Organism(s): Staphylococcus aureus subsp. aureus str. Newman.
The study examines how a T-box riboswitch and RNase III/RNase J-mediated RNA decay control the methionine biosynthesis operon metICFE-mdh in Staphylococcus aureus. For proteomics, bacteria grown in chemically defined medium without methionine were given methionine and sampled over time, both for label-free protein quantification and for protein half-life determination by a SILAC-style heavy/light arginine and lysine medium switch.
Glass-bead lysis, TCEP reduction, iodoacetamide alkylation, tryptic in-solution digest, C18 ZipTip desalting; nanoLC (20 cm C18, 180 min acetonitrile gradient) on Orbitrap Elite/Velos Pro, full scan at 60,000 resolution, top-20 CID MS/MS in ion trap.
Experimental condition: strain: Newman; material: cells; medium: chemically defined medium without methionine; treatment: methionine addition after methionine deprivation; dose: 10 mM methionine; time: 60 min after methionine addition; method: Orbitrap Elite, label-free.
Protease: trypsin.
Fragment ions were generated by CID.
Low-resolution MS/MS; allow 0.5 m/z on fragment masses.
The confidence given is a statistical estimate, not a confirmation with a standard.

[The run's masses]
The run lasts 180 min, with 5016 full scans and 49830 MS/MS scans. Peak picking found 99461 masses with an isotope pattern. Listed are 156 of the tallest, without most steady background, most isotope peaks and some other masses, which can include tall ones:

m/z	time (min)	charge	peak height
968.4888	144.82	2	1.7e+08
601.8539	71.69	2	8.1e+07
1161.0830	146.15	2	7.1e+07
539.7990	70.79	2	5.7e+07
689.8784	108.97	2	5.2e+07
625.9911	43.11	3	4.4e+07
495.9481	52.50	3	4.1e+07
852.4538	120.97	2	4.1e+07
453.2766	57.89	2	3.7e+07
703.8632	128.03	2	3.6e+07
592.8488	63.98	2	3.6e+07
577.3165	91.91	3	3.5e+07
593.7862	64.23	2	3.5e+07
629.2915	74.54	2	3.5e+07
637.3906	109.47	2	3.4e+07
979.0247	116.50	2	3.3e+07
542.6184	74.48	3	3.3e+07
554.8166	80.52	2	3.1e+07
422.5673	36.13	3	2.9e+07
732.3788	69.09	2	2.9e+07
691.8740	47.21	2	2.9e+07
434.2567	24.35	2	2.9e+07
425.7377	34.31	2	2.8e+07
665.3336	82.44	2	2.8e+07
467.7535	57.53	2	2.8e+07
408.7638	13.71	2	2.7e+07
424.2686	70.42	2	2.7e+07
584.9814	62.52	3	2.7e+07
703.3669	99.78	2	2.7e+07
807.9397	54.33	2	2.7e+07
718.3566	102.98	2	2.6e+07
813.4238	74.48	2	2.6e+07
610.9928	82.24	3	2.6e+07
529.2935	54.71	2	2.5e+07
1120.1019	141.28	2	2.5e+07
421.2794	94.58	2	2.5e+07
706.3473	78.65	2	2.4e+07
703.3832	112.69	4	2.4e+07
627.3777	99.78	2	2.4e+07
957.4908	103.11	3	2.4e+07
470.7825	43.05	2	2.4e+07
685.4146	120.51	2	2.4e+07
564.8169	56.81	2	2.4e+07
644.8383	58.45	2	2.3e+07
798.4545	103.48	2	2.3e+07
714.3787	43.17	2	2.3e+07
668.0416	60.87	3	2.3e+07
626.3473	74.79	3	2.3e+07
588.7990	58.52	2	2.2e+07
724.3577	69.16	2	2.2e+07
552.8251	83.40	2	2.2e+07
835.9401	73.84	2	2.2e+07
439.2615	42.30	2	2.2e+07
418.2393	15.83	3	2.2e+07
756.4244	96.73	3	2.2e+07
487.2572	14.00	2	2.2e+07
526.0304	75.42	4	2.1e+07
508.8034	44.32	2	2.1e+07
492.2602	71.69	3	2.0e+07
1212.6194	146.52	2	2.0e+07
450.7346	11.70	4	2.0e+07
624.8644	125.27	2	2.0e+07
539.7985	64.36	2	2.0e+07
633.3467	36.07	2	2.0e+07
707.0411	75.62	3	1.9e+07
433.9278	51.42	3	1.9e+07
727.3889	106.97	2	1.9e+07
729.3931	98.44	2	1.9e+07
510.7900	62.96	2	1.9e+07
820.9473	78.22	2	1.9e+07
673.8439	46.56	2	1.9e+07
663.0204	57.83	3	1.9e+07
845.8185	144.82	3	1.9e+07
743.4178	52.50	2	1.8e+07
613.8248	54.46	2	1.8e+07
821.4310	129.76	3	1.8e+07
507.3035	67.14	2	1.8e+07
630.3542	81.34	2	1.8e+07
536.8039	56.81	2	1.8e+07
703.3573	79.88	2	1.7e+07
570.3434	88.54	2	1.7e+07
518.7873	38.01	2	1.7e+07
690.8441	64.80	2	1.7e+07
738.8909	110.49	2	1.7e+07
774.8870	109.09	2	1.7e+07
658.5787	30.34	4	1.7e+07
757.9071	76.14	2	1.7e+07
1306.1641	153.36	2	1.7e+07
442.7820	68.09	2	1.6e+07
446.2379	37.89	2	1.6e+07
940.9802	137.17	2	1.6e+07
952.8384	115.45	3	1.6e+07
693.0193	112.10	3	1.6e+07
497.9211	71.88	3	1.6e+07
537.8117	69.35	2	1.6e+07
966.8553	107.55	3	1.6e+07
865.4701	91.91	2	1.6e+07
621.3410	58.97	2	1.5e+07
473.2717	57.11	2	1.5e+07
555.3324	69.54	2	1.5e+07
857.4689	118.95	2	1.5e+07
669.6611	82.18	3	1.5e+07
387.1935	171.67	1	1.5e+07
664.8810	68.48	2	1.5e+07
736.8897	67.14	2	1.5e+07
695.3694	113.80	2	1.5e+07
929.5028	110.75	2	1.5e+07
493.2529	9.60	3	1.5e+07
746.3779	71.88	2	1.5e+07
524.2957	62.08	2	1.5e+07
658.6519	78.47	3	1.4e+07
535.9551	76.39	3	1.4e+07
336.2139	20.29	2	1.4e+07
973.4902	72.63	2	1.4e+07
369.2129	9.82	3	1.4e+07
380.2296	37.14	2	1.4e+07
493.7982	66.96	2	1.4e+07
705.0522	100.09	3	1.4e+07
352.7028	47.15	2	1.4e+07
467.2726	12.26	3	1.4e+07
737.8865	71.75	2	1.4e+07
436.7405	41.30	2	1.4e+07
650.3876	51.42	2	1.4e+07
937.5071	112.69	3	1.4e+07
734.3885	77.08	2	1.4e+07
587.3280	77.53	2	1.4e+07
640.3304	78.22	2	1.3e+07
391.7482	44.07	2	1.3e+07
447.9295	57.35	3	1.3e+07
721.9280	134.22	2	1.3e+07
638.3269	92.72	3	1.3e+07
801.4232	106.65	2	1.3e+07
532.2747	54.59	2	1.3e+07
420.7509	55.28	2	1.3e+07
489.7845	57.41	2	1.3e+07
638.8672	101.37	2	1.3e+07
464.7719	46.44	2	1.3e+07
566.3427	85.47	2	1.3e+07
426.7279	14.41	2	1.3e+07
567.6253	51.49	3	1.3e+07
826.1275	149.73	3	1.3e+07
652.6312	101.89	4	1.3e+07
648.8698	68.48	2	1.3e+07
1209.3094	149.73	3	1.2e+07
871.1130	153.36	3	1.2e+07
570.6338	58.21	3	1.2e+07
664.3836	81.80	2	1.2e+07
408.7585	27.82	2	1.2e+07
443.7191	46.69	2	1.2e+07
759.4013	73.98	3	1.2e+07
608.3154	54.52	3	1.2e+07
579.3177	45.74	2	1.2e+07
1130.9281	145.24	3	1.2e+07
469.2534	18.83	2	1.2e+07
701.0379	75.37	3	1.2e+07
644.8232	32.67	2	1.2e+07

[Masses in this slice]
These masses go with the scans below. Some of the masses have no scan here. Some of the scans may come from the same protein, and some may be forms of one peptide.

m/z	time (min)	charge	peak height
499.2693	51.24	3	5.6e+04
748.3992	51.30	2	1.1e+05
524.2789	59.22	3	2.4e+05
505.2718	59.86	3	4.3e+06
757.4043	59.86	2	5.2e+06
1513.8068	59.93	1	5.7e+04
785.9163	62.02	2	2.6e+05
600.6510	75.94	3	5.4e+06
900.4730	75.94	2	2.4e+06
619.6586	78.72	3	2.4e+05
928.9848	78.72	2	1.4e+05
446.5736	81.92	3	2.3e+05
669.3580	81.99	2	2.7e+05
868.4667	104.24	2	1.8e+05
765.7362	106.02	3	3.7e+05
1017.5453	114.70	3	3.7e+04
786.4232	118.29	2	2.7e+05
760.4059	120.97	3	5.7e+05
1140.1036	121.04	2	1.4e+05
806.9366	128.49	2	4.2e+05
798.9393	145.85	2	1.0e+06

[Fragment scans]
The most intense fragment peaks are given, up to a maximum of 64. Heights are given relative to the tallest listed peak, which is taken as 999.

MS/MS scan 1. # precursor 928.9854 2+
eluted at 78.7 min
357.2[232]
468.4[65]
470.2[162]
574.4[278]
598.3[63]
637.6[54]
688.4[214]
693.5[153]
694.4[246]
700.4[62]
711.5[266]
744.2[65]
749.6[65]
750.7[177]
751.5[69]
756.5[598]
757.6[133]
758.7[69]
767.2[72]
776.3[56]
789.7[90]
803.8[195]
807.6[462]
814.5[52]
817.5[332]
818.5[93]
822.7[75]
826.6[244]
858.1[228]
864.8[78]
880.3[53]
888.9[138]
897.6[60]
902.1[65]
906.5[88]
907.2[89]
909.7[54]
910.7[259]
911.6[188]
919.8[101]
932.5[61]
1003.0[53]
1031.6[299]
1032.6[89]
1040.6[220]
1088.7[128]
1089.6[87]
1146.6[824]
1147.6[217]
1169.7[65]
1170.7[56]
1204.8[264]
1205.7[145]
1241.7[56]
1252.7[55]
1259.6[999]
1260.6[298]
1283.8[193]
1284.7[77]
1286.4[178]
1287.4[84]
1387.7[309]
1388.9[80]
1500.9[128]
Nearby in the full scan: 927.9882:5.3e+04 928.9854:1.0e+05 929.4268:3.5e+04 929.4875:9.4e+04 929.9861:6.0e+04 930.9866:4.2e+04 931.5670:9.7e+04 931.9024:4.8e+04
Fragment annotation: 574.4 is y6; 688.4 is y7 +N; 817.5 is y8 +E; 932.5 is y9 +D; 1031.6 is y10 +V; 1146.6 is y11 +D; 1259.6 is y12 +L; 1387.7 is y13 +K; 1500.9 is y14 +L; 807.6 is y15²⁺ +I; 357.2 is b3 +(cam)-ADI; 598.3 is b5 +LK; 711.5 is b6 +L; 826.6 is b7 +D; 1040.6 is b9 +VD; 1169.7 is b10 +E; 1283.8 is b11 +N; 1241.7 is y12-H2O; 693.5 is b6-H2O; 694.4 is b6-NH3; 897.6 is a8; 919.8 is parent-H2O²⁺; 818.5 is y8+i; 1032.6 is y10+i; 1147.6 is y11+i; 1170.7 is b10+i; 1260.6 is y12+i; 1284.7 is b11+i; 1388.9 is y13+i
Rank 1: (cam)-ADILKLDVDENPSTAAK
Confidence in the match: probable

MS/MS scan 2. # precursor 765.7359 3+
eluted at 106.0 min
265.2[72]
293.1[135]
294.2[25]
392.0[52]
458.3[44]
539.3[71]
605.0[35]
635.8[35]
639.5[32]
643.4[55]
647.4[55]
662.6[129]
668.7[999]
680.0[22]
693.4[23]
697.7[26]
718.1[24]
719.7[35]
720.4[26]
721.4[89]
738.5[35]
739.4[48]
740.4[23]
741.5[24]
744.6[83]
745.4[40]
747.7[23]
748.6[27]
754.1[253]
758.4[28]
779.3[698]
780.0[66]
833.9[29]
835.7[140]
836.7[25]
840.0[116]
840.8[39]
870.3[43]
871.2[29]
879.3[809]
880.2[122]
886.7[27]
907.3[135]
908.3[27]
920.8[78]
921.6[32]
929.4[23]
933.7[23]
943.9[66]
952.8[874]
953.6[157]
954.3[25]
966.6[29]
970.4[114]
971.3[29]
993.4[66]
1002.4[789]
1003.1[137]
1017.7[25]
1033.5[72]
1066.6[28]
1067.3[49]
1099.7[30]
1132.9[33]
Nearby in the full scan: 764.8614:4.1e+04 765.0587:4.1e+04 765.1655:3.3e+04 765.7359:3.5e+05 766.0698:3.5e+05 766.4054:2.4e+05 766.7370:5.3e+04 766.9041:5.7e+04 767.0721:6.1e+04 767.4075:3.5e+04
Fragment annotation: 458.3 is y4; 643.4 is y6 +GQ; 758.4 is y7 +D; 1033.5 is y9 +FK; 680.0 is y12²⁺ +LIV; 779.3 is y14²⁺ +PT; 835.7 is y15²⁺ +I; 879.3 is y16²⁺ +S; 952.8 is y17²⁺ +M(ox); 1002.4 is y18²⁺ +V; 668.7 is y18³⁺; 293.1 is b2 +YE; 539.3 is b4 +VM(ox); 739.4 is b6 +SI; 1017.7 is b18²⁺; 662.6 is y18-H2O³⁺; 265.2 is a2; 721.4 is b6-H2O or y13-H2O²⁺
Rank 1: YEVM(ox)SIPTLIVFKDGQPVDK
Confidence in the match: confident

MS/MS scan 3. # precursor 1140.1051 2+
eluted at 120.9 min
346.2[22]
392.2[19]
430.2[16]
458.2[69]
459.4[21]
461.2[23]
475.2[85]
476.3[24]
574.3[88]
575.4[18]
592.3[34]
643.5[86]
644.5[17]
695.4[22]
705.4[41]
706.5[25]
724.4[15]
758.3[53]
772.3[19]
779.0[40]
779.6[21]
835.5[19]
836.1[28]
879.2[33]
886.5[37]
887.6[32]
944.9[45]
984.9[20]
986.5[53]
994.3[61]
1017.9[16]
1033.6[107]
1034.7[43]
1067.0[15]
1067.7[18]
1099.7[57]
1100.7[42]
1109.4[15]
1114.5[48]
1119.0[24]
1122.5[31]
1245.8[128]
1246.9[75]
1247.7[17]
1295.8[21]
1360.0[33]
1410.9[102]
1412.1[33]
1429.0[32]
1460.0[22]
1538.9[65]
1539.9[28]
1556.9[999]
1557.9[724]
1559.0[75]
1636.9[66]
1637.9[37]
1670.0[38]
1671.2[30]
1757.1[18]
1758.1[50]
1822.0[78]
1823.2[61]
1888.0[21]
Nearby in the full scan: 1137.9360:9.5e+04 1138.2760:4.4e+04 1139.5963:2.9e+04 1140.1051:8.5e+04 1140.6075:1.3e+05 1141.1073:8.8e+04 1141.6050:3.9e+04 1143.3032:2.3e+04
Compared with scan 2, this peptide measures about 15.99 Da lighter. The peaks in common include scan 2's y4, y6, y7, y9, y14²⁺ and y16²⁺. Shifted by that mass, divided by the ion's charge: scan 2's y17²⁺ to 944.9, y18²⁺ to 994.3.
Fragment annotation: 458.2 is y4; 643.5 is y6 +GQ; 758.3 is y7 +D; 886.5 is y8 +K; 1033.6 is y9 +F; 1245.8 is y11 +IV; 1460.0 is y13 +TL; 1556.9 is y14 +P; 779.0 is y14²⁺; 1670.0 is y15 +I; 879.2 is y16²⁺ +S; 1888.0 is y17 +M; 944.9 is y17²⁺; 994.3 is y18²⁺ +V; 392.2 is b3 +YEV; 1636.9 is b14; 1822.0 is b16 +GQ; 1114.5 is y10-H2O; 1538.9 is y14-H2O; 592.3 is b5-H2O; 705.4 is b6-H2O; 695.4 is a6; 459.4 is y4+i; 644.5 is y6+i; 1557.9 is y14+i; 1637.9 is b14+i; 1671.2 is y15+i; 1823.2 is b16+i
Rank 1: YEVMSIPTLIVFKDGQPVDK
Confidence in the match: confident

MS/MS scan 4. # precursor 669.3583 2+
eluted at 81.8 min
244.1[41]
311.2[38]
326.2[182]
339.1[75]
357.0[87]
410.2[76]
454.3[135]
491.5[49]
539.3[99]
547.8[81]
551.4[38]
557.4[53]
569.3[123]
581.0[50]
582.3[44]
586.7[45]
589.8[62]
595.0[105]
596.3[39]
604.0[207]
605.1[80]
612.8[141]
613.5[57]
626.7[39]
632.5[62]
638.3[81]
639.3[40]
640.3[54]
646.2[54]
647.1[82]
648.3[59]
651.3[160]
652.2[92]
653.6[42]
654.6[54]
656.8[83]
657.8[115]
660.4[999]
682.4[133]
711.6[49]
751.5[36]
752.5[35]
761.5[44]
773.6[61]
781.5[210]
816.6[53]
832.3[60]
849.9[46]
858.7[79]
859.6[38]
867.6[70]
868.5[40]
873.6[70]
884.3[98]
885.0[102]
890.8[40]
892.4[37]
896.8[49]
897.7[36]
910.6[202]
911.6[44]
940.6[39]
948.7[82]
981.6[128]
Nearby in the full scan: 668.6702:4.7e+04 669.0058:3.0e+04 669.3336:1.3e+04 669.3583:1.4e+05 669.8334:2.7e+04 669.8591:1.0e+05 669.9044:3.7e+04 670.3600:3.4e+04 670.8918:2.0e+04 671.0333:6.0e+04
Fragment annotation: 326.2 is y2 +H(cam)L; 454.3 is y3 +K; 569.3 is y4 +D; 682.4 is y5 +L; 781.5 is y6 +V; 910.6 is y7 +E; 981.6 is y8 +A; 547.8 is y9²⁺ +L; 244.1 is b2 +EN; 557.4 is b5 +LAE; 884.3 is b8 +VLD; 604.0 is b10²⁺ +KH(cam); 551.4 is y4-H2O; 892.4 is y7-H2O; 339.1 is b3-H2O; 410.2 is b4-H2O; 539.3 is b5-H2O; 638.3 is b6-H2O; 660.4 is parent-H2O²⁺; 911.6 is y7+i
Rank 1: ENLAEVLDKH(cam)L
Confidence in the match: probable
Other possibilities: ENLAEVLDK(cam)HL - unlikely

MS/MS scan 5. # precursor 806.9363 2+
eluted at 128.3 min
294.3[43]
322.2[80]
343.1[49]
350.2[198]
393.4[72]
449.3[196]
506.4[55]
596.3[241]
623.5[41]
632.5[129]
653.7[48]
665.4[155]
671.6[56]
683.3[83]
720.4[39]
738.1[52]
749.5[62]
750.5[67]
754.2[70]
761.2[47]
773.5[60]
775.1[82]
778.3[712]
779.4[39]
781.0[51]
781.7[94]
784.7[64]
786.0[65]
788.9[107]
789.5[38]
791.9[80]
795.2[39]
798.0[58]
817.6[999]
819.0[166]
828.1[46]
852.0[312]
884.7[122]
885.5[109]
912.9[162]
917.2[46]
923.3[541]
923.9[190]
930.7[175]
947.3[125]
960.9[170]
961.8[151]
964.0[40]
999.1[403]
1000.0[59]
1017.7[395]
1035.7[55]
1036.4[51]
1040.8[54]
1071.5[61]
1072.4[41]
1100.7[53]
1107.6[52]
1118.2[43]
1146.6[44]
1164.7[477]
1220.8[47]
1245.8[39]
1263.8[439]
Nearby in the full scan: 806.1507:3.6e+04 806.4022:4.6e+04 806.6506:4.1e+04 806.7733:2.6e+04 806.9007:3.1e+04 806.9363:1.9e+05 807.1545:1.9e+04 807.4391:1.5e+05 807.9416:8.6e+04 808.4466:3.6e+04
Fragment annotation: 294.3 is y2 +FK; 393.4 is y3 +V; 506.4 is y4 +I; 817.6 is y7 +PTL; 930.7 is y8 +I; 1017.7 is y9 +S; 1164.7 is y10 +M(ox); 1263.8 is y11 +V; 632.5 is y11²⁺; 350.2 is b2 +(cam)-YE; 449.3 is b3 +V; 596.3 is b4 +M(ox); 683.3 is b5 +S; 1107.6 is b9; 1220.8 is b10 +I; 1146.6 is y10-H2O; 1245.8 is y11-H2O; 665.4 is b5-H2O; 778.3 is b6-H2O; 322.2 is a2; 798.0 is parent-H2O²⁺; 779.4 is b6-H2O+i
Rank 1: (cam)-YEVM(ox)SIPTLIVFK
Confidence in the match: likely
Other possibilities: YE(cam)VM(ox)SIPTLIVFK - unlikely

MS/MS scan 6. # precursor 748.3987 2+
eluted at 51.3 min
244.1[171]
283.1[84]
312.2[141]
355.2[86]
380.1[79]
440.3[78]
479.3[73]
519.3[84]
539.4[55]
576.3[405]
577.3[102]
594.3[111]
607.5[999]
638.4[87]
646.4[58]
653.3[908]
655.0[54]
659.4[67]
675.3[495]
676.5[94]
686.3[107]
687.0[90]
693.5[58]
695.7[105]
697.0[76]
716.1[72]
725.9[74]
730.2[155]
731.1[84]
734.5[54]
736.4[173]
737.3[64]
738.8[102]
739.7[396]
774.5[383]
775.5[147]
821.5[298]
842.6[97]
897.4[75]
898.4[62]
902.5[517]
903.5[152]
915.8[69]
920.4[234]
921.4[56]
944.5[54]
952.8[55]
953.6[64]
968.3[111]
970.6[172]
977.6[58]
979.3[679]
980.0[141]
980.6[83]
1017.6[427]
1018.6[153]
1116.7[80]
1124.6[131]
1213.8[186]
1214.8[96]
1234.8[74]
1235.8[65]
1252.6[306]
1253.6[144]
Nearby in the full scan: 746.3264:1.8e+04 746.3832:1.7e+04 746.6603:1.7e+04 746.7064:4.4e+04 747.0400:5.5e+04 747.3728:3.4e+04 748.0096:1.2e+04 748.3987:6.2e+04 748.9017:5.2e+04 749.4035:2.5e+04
Fragment annotation: 244.1 is y2 +PK; 519.3 is y4 +FQ; 576.3 is y5 +G; 675.3 is y6 +V; 774.5 is y7 +V; 902.5 is y8 +K; 1017.6 is y9 +D; 1116.7 is y10 +V; 1213.8 is y11 +P; 607.5 is y11²⁺; 283.1 is b3 +D(-h2o)GQ; 380.1 is b4 +P; 479.3 is b5 +V; 594.3 is b6 +D; 821.5 is b8 +KV; 920.4 is b9 +V; 977.6 is b10 +G; 1124.6 is b11 +F; 1252.6 is b12 +Q; 355.2 is y3-NH3; 739.7 is parent-H2O²⁺; 676.5 is y6+i; 775.5 is y7+i; 903.5 is y8+i; 921.4 is b9+i; 1018.6 is y9+i; 1214.8 is y11+i; 1253.6 is b12+i
Rank 1: D(-h2o)GQPVDKVVGFQPK
Confidence in the match: probable

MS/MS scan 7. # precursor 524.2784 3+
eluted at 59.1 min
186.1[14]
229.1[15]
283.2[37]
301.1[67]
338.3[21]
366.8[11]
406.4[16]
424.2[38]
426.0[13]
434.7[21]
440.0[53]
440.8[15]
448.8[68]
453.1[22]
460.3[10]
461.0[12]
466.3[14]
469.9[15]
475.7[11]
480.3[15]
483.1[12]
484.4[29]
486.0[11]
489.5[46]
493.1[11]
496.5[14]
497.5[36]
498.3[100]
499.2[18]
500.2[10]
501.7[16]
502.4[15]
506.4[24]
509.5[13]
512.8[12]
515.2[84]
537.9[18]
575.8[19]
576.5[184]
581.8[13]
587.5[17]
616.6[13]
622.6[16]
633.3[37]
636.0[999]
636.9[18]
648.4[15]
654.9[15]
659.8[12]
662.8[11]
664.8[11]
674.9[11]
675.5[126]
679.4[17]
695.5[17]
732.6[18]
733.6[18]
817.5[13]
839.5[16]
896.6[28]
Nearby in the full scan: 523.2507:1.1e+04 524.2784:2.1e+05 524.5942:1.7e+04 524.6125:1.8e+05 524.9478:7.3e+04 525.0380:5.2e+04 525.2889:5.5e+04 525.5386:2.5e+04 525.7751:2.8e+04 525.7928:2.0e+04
Fragment annotation: 576.5 is y5; 675.5 is y6 +V; 338.3 is y6²⁺; 636.0 is y11²⁺; 301.1 is b3 +DGQ; 497.5 is b5 +PV; 896.6 is b8 +DK(cam)V; 448.8 is b8²⁺; 498.3 is b9²⁺ +V; 283.2 is b3-H2O; 440.0 is b8-H2O²⁺; 489.5 is b9-H2O²⁺
Rank 1: DGQPVDK(cam)VVGFQPK
Confidence in the match: unlikely

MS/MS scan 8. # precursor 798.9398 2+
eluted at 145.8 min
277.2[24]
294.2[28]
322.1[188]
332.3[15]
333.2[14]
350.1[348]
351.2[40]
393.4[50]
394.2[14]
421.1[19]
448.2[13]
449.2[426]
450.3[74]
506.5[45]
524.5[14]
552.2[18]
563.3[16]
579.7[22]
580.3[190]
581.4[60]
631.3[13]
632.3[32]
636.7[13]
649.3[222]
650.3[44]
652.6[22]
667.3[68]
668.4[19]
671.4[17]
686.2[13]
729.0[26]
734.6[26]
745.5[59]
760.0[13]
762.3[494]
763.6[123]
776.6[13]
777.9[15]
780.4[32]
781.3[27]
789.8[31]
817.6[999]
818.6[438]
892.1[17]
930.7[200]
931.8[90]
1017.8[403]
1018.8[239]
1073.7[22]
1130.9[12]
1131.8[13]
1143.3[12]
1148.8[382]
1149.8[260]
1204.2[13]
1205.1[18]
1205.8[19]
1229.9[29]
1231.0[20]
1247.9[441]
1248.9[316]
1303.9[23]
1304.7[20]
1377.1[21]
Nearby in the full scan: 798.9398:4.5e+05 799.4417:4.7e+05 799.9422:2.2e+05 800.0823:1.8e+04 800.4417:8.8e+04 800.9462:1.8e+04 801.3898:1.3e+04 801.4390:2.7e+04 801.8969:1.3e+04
Fragment annotation: 294.2 is y2 +FK; 393.4 is y3 +V; 506.5 is y4 +I; 817.6 is y7 +PTL; 930.7 is y8 +I; 1017.8 is y9 +S; 1148.8 is y10 +M; 1247.9 is y11 +V; 350.1 is b2 +(cam)-YE; 449.2 is b3 +V; 580.3 is b4 +M; 667.3 is b5 +S; 780.4 is b6 +I; 1303.9 is b11; 277.2 is y2-NH3; 1229.9 is y11-H2O; 649.3 is b5-H2O; 1073.7 is b9-H2O; 322.1 is a2; 351.2 is b2+i; 394.2 is y3+i; 450.3 is b3+i; 581.4 is b4+i; 668.4 is b5+i; 818.6 is y7+i; 931.8 is y8+i; 1018.8 is y9+i; 1149.8 is y10+i; 1231.0 is y11-H2O+i; 1248.9 is y11+i; 1304.7 is b11+i
Rank 1: (cam)-YEVMSIPTLIVFK
Confidence in the match: likely
Other possibilities: YE(cam)VMSIPTLIVFK - unlikely

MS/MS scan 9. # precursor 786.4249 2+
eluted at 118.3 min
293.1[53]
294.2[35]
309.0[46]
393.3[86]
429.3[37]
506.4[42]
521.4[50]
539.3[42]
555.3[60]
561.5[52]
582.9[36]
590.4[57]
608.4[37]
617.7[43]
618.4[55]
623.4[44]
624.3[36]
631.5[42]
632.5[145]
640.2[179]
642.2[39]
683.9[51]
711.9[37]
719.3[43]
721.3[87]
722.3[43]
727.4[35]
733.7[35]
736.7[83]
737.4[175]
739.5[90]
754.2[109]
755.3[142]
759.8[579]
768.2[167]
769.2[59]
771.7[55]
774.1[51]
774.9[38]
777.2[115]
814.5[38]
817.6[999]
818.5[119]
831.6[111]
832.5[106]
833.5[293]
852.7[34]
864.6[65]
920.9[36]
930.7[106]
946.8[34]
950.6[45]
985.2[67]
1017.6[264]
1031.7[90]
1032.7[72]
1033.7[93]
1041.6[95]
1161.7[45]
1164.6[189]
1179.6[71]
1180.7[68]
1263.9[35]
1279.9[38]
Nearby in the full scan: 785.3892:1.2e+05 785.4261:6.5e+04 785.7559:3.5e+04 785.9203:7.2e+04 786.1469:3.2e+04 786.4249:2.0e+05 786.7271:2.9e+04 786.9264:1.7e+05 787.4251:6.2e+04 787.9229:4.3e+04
Fragment annotation: 294.2 is y2 +FK; 393.3 is y3 +V; 506.4 is y4 +I; 817.6 is y7 +PTL; 930.7 is y8 +I; 1017.6 is y9 +S; 293.1 is b2 +YE; 555.3 is b4 +VM(diox); 642.2 is b5 +S; 755.3 is b6 +I; 1179.6 is b10; 737.4 is b6-H2O; 1161.7 is b10-H2O; 727.4 is a6; 818.5 is y7+i
Rank 1: YEVM(diox)SIPTLIVFK
Confidence in the match: probable

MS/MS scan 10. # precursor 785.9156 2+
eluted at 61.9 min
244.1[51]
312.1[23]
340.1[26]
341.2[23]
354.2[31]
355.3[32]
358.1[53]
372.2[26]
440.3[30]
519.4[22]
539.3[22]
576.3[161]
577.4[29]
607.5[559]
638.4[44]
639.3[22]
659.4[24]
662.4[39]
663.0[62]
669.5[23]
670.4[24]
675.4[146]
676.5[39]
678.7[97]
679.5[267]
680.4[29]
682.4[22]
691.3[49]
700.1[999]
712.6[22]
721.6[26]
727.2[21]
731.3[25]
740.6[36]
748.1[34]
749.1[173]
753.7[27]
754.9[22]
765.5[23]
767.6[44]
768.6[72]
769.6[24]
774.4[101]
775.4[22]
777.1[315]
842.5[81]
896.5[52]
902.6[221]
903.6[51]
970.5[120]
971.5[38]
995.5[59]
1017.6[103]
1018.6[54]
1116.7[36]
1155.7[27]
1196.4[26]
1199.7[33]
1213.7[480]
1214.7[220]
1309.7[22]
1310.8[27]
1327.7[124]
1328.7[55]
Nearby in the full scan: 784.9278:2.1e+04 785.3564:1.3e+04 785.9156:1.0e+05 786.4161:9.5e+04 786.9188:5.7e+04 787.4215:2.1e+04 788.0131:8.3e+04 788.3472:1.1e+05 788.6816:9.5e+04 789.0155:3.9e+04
Relative to scan 6, the neutral mass is about 75.03 Da heavier. Shared peaks include scan 6's y5, y6, y7, y8, y9, y10, y11 and y11²⁺. Shifted by that mass: scan 6's b3 to 358.1, b8 to 896.5, b9 to 995.5, b11 to 1199.7, b12 to 1327.7.
Fragment annotation: 244.1 is y2 +PK; 372.2 is y3 +Q; 519.4 is y4 +F; 576.3 is y5 +G; 675.4 is y6 +V; 774.4 is y7 +V; 902.6 is y8 +K; 1017.6 is y9 +D; 1116.7 is y10 +V; 1213.7 is y11 +P; 607.5 is y11²⁺; 700.1 is y13²⁺ +GQ; 358.1 is b3 +(cam)-DGQ; 896.5 is b8; 995.5 is b9 +V; 1199.7 is b11 +GF; 1327.7 is b12 +Q; 354.2 is y3-H2O; 355.3 is y3-NH3; 340.1 is b3-H2O; 1309.7 is b12-H2O; 777.1 is parent-H2O²⁺; 577.4 is y5+i; 676.5 is y6+i; 775.4 is y7+i; 903.6 is y8+i; 1018.6 is y9+i; 1214.7 is y11+i; 1328.7 is b12+i
Rank 1: (cam)-DGQPVDKVVGFQPK
Confidence in the match: possible
Other possibilities: D(cam)GQPVDKVVGFQPK - unlikely

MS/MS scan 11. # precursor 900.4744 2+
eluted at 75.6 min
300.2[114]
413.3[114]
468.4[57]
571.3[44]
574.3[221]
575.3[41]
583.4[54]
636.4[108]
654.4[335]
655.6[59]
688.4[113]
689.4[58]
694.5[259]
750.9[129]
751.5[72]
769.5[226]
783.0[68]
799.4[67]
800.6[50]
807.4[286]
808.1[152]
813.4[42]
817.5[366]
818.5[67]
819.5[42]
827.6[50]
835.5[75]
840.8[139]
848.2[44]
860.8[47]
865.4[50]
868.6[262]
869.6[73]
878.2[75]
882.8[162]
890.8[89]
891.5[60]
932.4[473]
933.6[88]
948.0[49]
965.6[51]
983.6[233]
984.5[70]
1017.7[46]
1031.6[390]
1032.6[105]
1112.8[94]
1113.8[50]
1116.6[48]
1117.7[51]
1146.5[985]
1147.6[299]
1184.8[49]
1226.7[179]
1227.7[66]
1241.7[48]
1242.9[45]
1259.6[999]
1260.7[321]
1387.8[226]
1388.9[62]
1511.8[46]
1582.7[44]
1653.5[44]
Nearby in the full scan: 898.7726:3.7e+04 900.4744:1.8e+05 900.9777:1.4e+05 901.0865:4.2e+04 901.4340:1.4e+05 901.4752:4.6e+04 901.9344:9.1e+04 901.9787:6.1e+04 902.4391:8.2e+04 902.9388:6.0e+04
Relative to scan 1, the neutral mass is about 57.02 Da lighter. The peaks in common include that scan's y7, y8, y9, y10, y11, y12, y13 and y15²⁺. Shifted by that mass: scan 1's b3 to 300.2, b6 to 654.4, b7 to 769.5, b9 to 983.6, b10 to 1112.8.
Fragment annotation: 574.3 is y6; 688.4 is y7 +N; 817.5 is y8 +E; 932.4 is y9 +D; 1031.6 is y10 +V; 1146.5 is y11 +D; 1259.6 is y12 +L; 1387.8 is y13 +K; 694.5 is y13²⁺; 750.9 is y14²⁺ +L; 807.4 is y15²⁺ +I; 300.2 is b3 +ADI; 413.3 is b4 +L; 654.4 is b6 +KL; 769.5 is b7 +D; 868.6 is b8 +V; 983.6 is b9 +D; 1112.8 is b10 +E; 1226.7 is b11 +N; 1511.8 is b14 +PST; 1582.7 is b15 +A; 799.4 is y8-H2O; 1241.7 is y12-H2O; 636.4 is b6-H2O; 751.5 is b7-H2O; 965.6 is b9-H2O; 891.5 is parent-H2O²⁺; 575.3 is y6+i; 655.6 is b6+i; 689.4 is y7+i; 818.5 is y8+i; 869.6 is b8+i; 933.6 is y9+i; 984.5 is b9+i; 1032.6 is y10+i; 1113.8 is b10+i; 1147.6 is y11+i; 1227.7 is b11+i; 1260.7 is y12+i; 1388.9 is y13+i
Rank 1: ADILKLDVDENPSTAAK
Confidence in the match: confident

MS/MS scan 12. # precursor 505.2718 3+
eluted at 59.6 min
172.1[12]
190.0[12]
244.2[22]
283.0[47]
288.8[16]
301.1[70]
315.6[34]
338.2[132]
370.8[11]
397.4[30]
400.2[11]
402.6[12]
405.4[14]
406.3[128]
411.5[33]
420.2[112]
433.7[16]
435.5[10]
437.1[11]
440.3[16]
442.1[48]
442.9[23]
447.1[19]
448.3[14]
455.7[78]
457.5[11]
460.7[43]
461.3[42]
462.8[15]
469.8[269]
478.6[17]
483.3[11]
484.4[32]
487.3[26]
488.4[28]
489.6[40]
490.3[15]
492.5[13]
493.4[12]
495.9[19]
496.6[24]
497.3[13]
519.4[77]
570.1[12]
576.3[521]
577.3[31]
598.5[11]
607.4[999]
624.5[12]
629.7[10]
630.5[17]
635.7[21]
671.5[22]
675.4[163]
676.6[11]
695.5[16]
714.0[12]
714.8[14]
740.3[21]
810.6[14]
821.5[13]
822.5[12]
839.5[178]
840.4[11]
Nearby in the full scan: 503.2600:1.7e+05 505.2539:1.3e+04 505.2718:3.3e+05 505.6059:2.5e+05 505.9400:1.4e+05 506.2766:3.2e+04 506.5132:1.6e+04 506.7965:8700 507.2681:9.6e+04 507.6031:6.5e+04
Against scan 6, this peptide measures about 18.01 Da heavier. Shared peaks include that scan's y2, y4, y5, y6 and y11²⁺. Moved by the same mass: scan 6's b3 to 301.1, b8 to 839.5.
Fragment annotation: 244.2 is y2 +PK; 519.4 is y4 +FQ; 576.3 is y5 +G; 675.4 is y6 +V; 338.2 is y6²⁺; 607.4 is y11²⁺; 671.5 is y12²⁺ +Q; 301.1 is b3 +DGQ; 740.3 is b7; 839.5 is b8 +V; 420.2 is b8²⁺; 469.8 is b9²⁺ +V; 283.0 is b3-H2O; 577.3 is y5+i; 840.4 is b8+i
Rank 1: DGQPVDKVVGFQPK
Confidence in the match: confident

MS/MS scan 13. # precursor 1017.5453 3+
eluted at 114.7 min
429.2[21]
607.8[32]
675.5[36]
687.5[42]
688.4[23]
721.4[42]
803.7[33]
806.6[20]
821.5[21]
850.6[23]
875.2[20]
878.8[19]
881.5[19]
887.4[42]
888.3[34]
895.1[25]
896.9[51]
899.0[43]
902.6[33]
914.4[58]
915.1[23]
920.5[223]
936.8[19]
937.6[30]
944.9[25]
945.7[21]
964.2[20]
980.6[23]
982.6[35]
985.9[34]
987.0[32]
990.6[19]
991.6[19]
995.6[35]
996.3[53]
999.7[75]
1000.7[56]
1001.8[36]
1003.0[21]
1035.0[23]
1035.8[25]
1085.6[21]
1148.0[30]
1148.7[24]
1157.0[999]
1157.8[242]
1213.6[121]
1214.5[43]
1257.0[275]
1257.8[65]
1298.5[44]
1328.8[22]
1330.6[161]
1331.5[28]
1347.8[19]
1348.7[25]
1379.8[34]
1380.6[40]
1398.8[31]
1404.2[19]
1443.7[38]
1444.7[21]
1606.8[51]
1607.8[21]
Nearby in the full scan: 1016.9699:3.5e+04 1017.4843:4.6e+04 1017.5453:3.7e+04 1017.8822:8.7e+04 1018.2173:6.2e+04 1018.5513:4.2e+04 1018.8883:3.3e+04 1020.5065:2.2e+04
Relative to scan 2, this peptide measures about 755.43 Da heavier. Shifted by that mass, divided by the ion's charge: that scan's y4 to 1213.6 (y11 here), y6 to 1398.8 (y13 here), y14²⁺ to 1157.0 (y21²⁺ here), y16²⁺ to 1257.0 (y23²⁺ here), y17²⁺ to 1330.6 (y24²⁺ here).
Fragment annotation: 675.5 is y6; 902.6 is y8 +KV; 1213.6 is y11 +PVD; 1398.8 is y13 +GQ; 821.5 is y15²⁺ +KD; 895.1 is y16²⁺ +F; 1157.0 is y21²⁺; 1257.0 is y23²⁺ +SI; 1330.6 is y24²⁺ +M(ox); 1379.8 is y25²⁺ +V; 920.5 is y25³⁺; 937.6 is b8; 721.4 is b6-H2O; 1214.5 is y11+i
Rank 1: YEVM(ox)SIPTLIVFKDGQPVDKVVGFQPK
Confidence in the match: confident

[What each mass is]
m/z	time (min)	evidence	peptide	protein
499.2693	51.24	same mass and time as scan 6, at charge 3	D(-h2o)GQPVDKVVGFQPK	trxA
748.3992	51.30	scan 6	D(-h2o)GQPVDKVVGFQPK	trxA
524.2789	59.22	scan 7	DGQPVDK(cam)VVGFQPK (only a guess)	trxA, if the peptide is right
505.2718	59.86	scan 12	DGQPVDKVVGFQPK	trxA
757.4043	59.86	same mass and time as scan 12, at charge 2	DGQPVDKVVGFQPK	trxA
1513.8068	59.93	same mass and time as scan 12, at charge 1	DGQPVDKVVGFQPK	trxA
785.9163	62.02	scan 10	(cam)-DGQPVDKVVGFQPK (uncertain)	trxA, if the peptide is right
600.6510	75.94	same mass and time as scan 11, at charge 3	ADILKLDVDENPSTAAK	trxA
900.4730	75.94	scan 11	ADILKLDVDENPSTAAK	trxA
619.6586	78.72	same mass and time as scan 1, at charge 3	(cam)-ADILKLDVDENPSTAAK	trxA
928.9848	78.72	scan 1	(cam)-ADILKLDVDENPSTAAK	trxA
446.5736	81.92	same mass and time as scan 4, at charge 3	ENLAEVLDKH(cam)L (site uncertain)	trxA
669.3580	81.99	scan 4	ENLAEVLDKH(cam)L (site uncertain)	trxA
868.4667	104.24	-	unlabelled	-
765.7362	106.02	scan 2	YEVM(ox)SIPTLIVFKDGQPVDK	trxA
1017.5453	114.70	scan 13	YEVM(ox)SIPTLIVFKDGQPVDKVVGFQPK	trxA
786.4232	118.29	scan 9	YEVM(diox)SIPTLIVFK	trxA
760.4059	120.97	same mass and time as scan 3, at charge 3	YEVMSIPTLIVFKDGQPVDK	trxA
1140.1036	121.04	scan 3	YEVMSIPTLIVFKDGQPVDK	trxA
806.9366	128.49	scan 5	(cam)-YEVM(ox)SIPTLIVFK (uncertain)	trxA, if the peptide is right
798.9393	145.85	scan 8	(cam)-YEVMSIPTLIVFK (uncertain)	trxA, if the peptide is right

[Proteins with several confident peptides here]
- Scans 1, 2, 3, 4, 6, 9, 11, 12 and 13: 6 peptides of Thioredoxin (trxA, P0A0K6). These scans cover residues 50-104 of its 104 residues. Scans 5, 7, 8 and 10 may belong here too.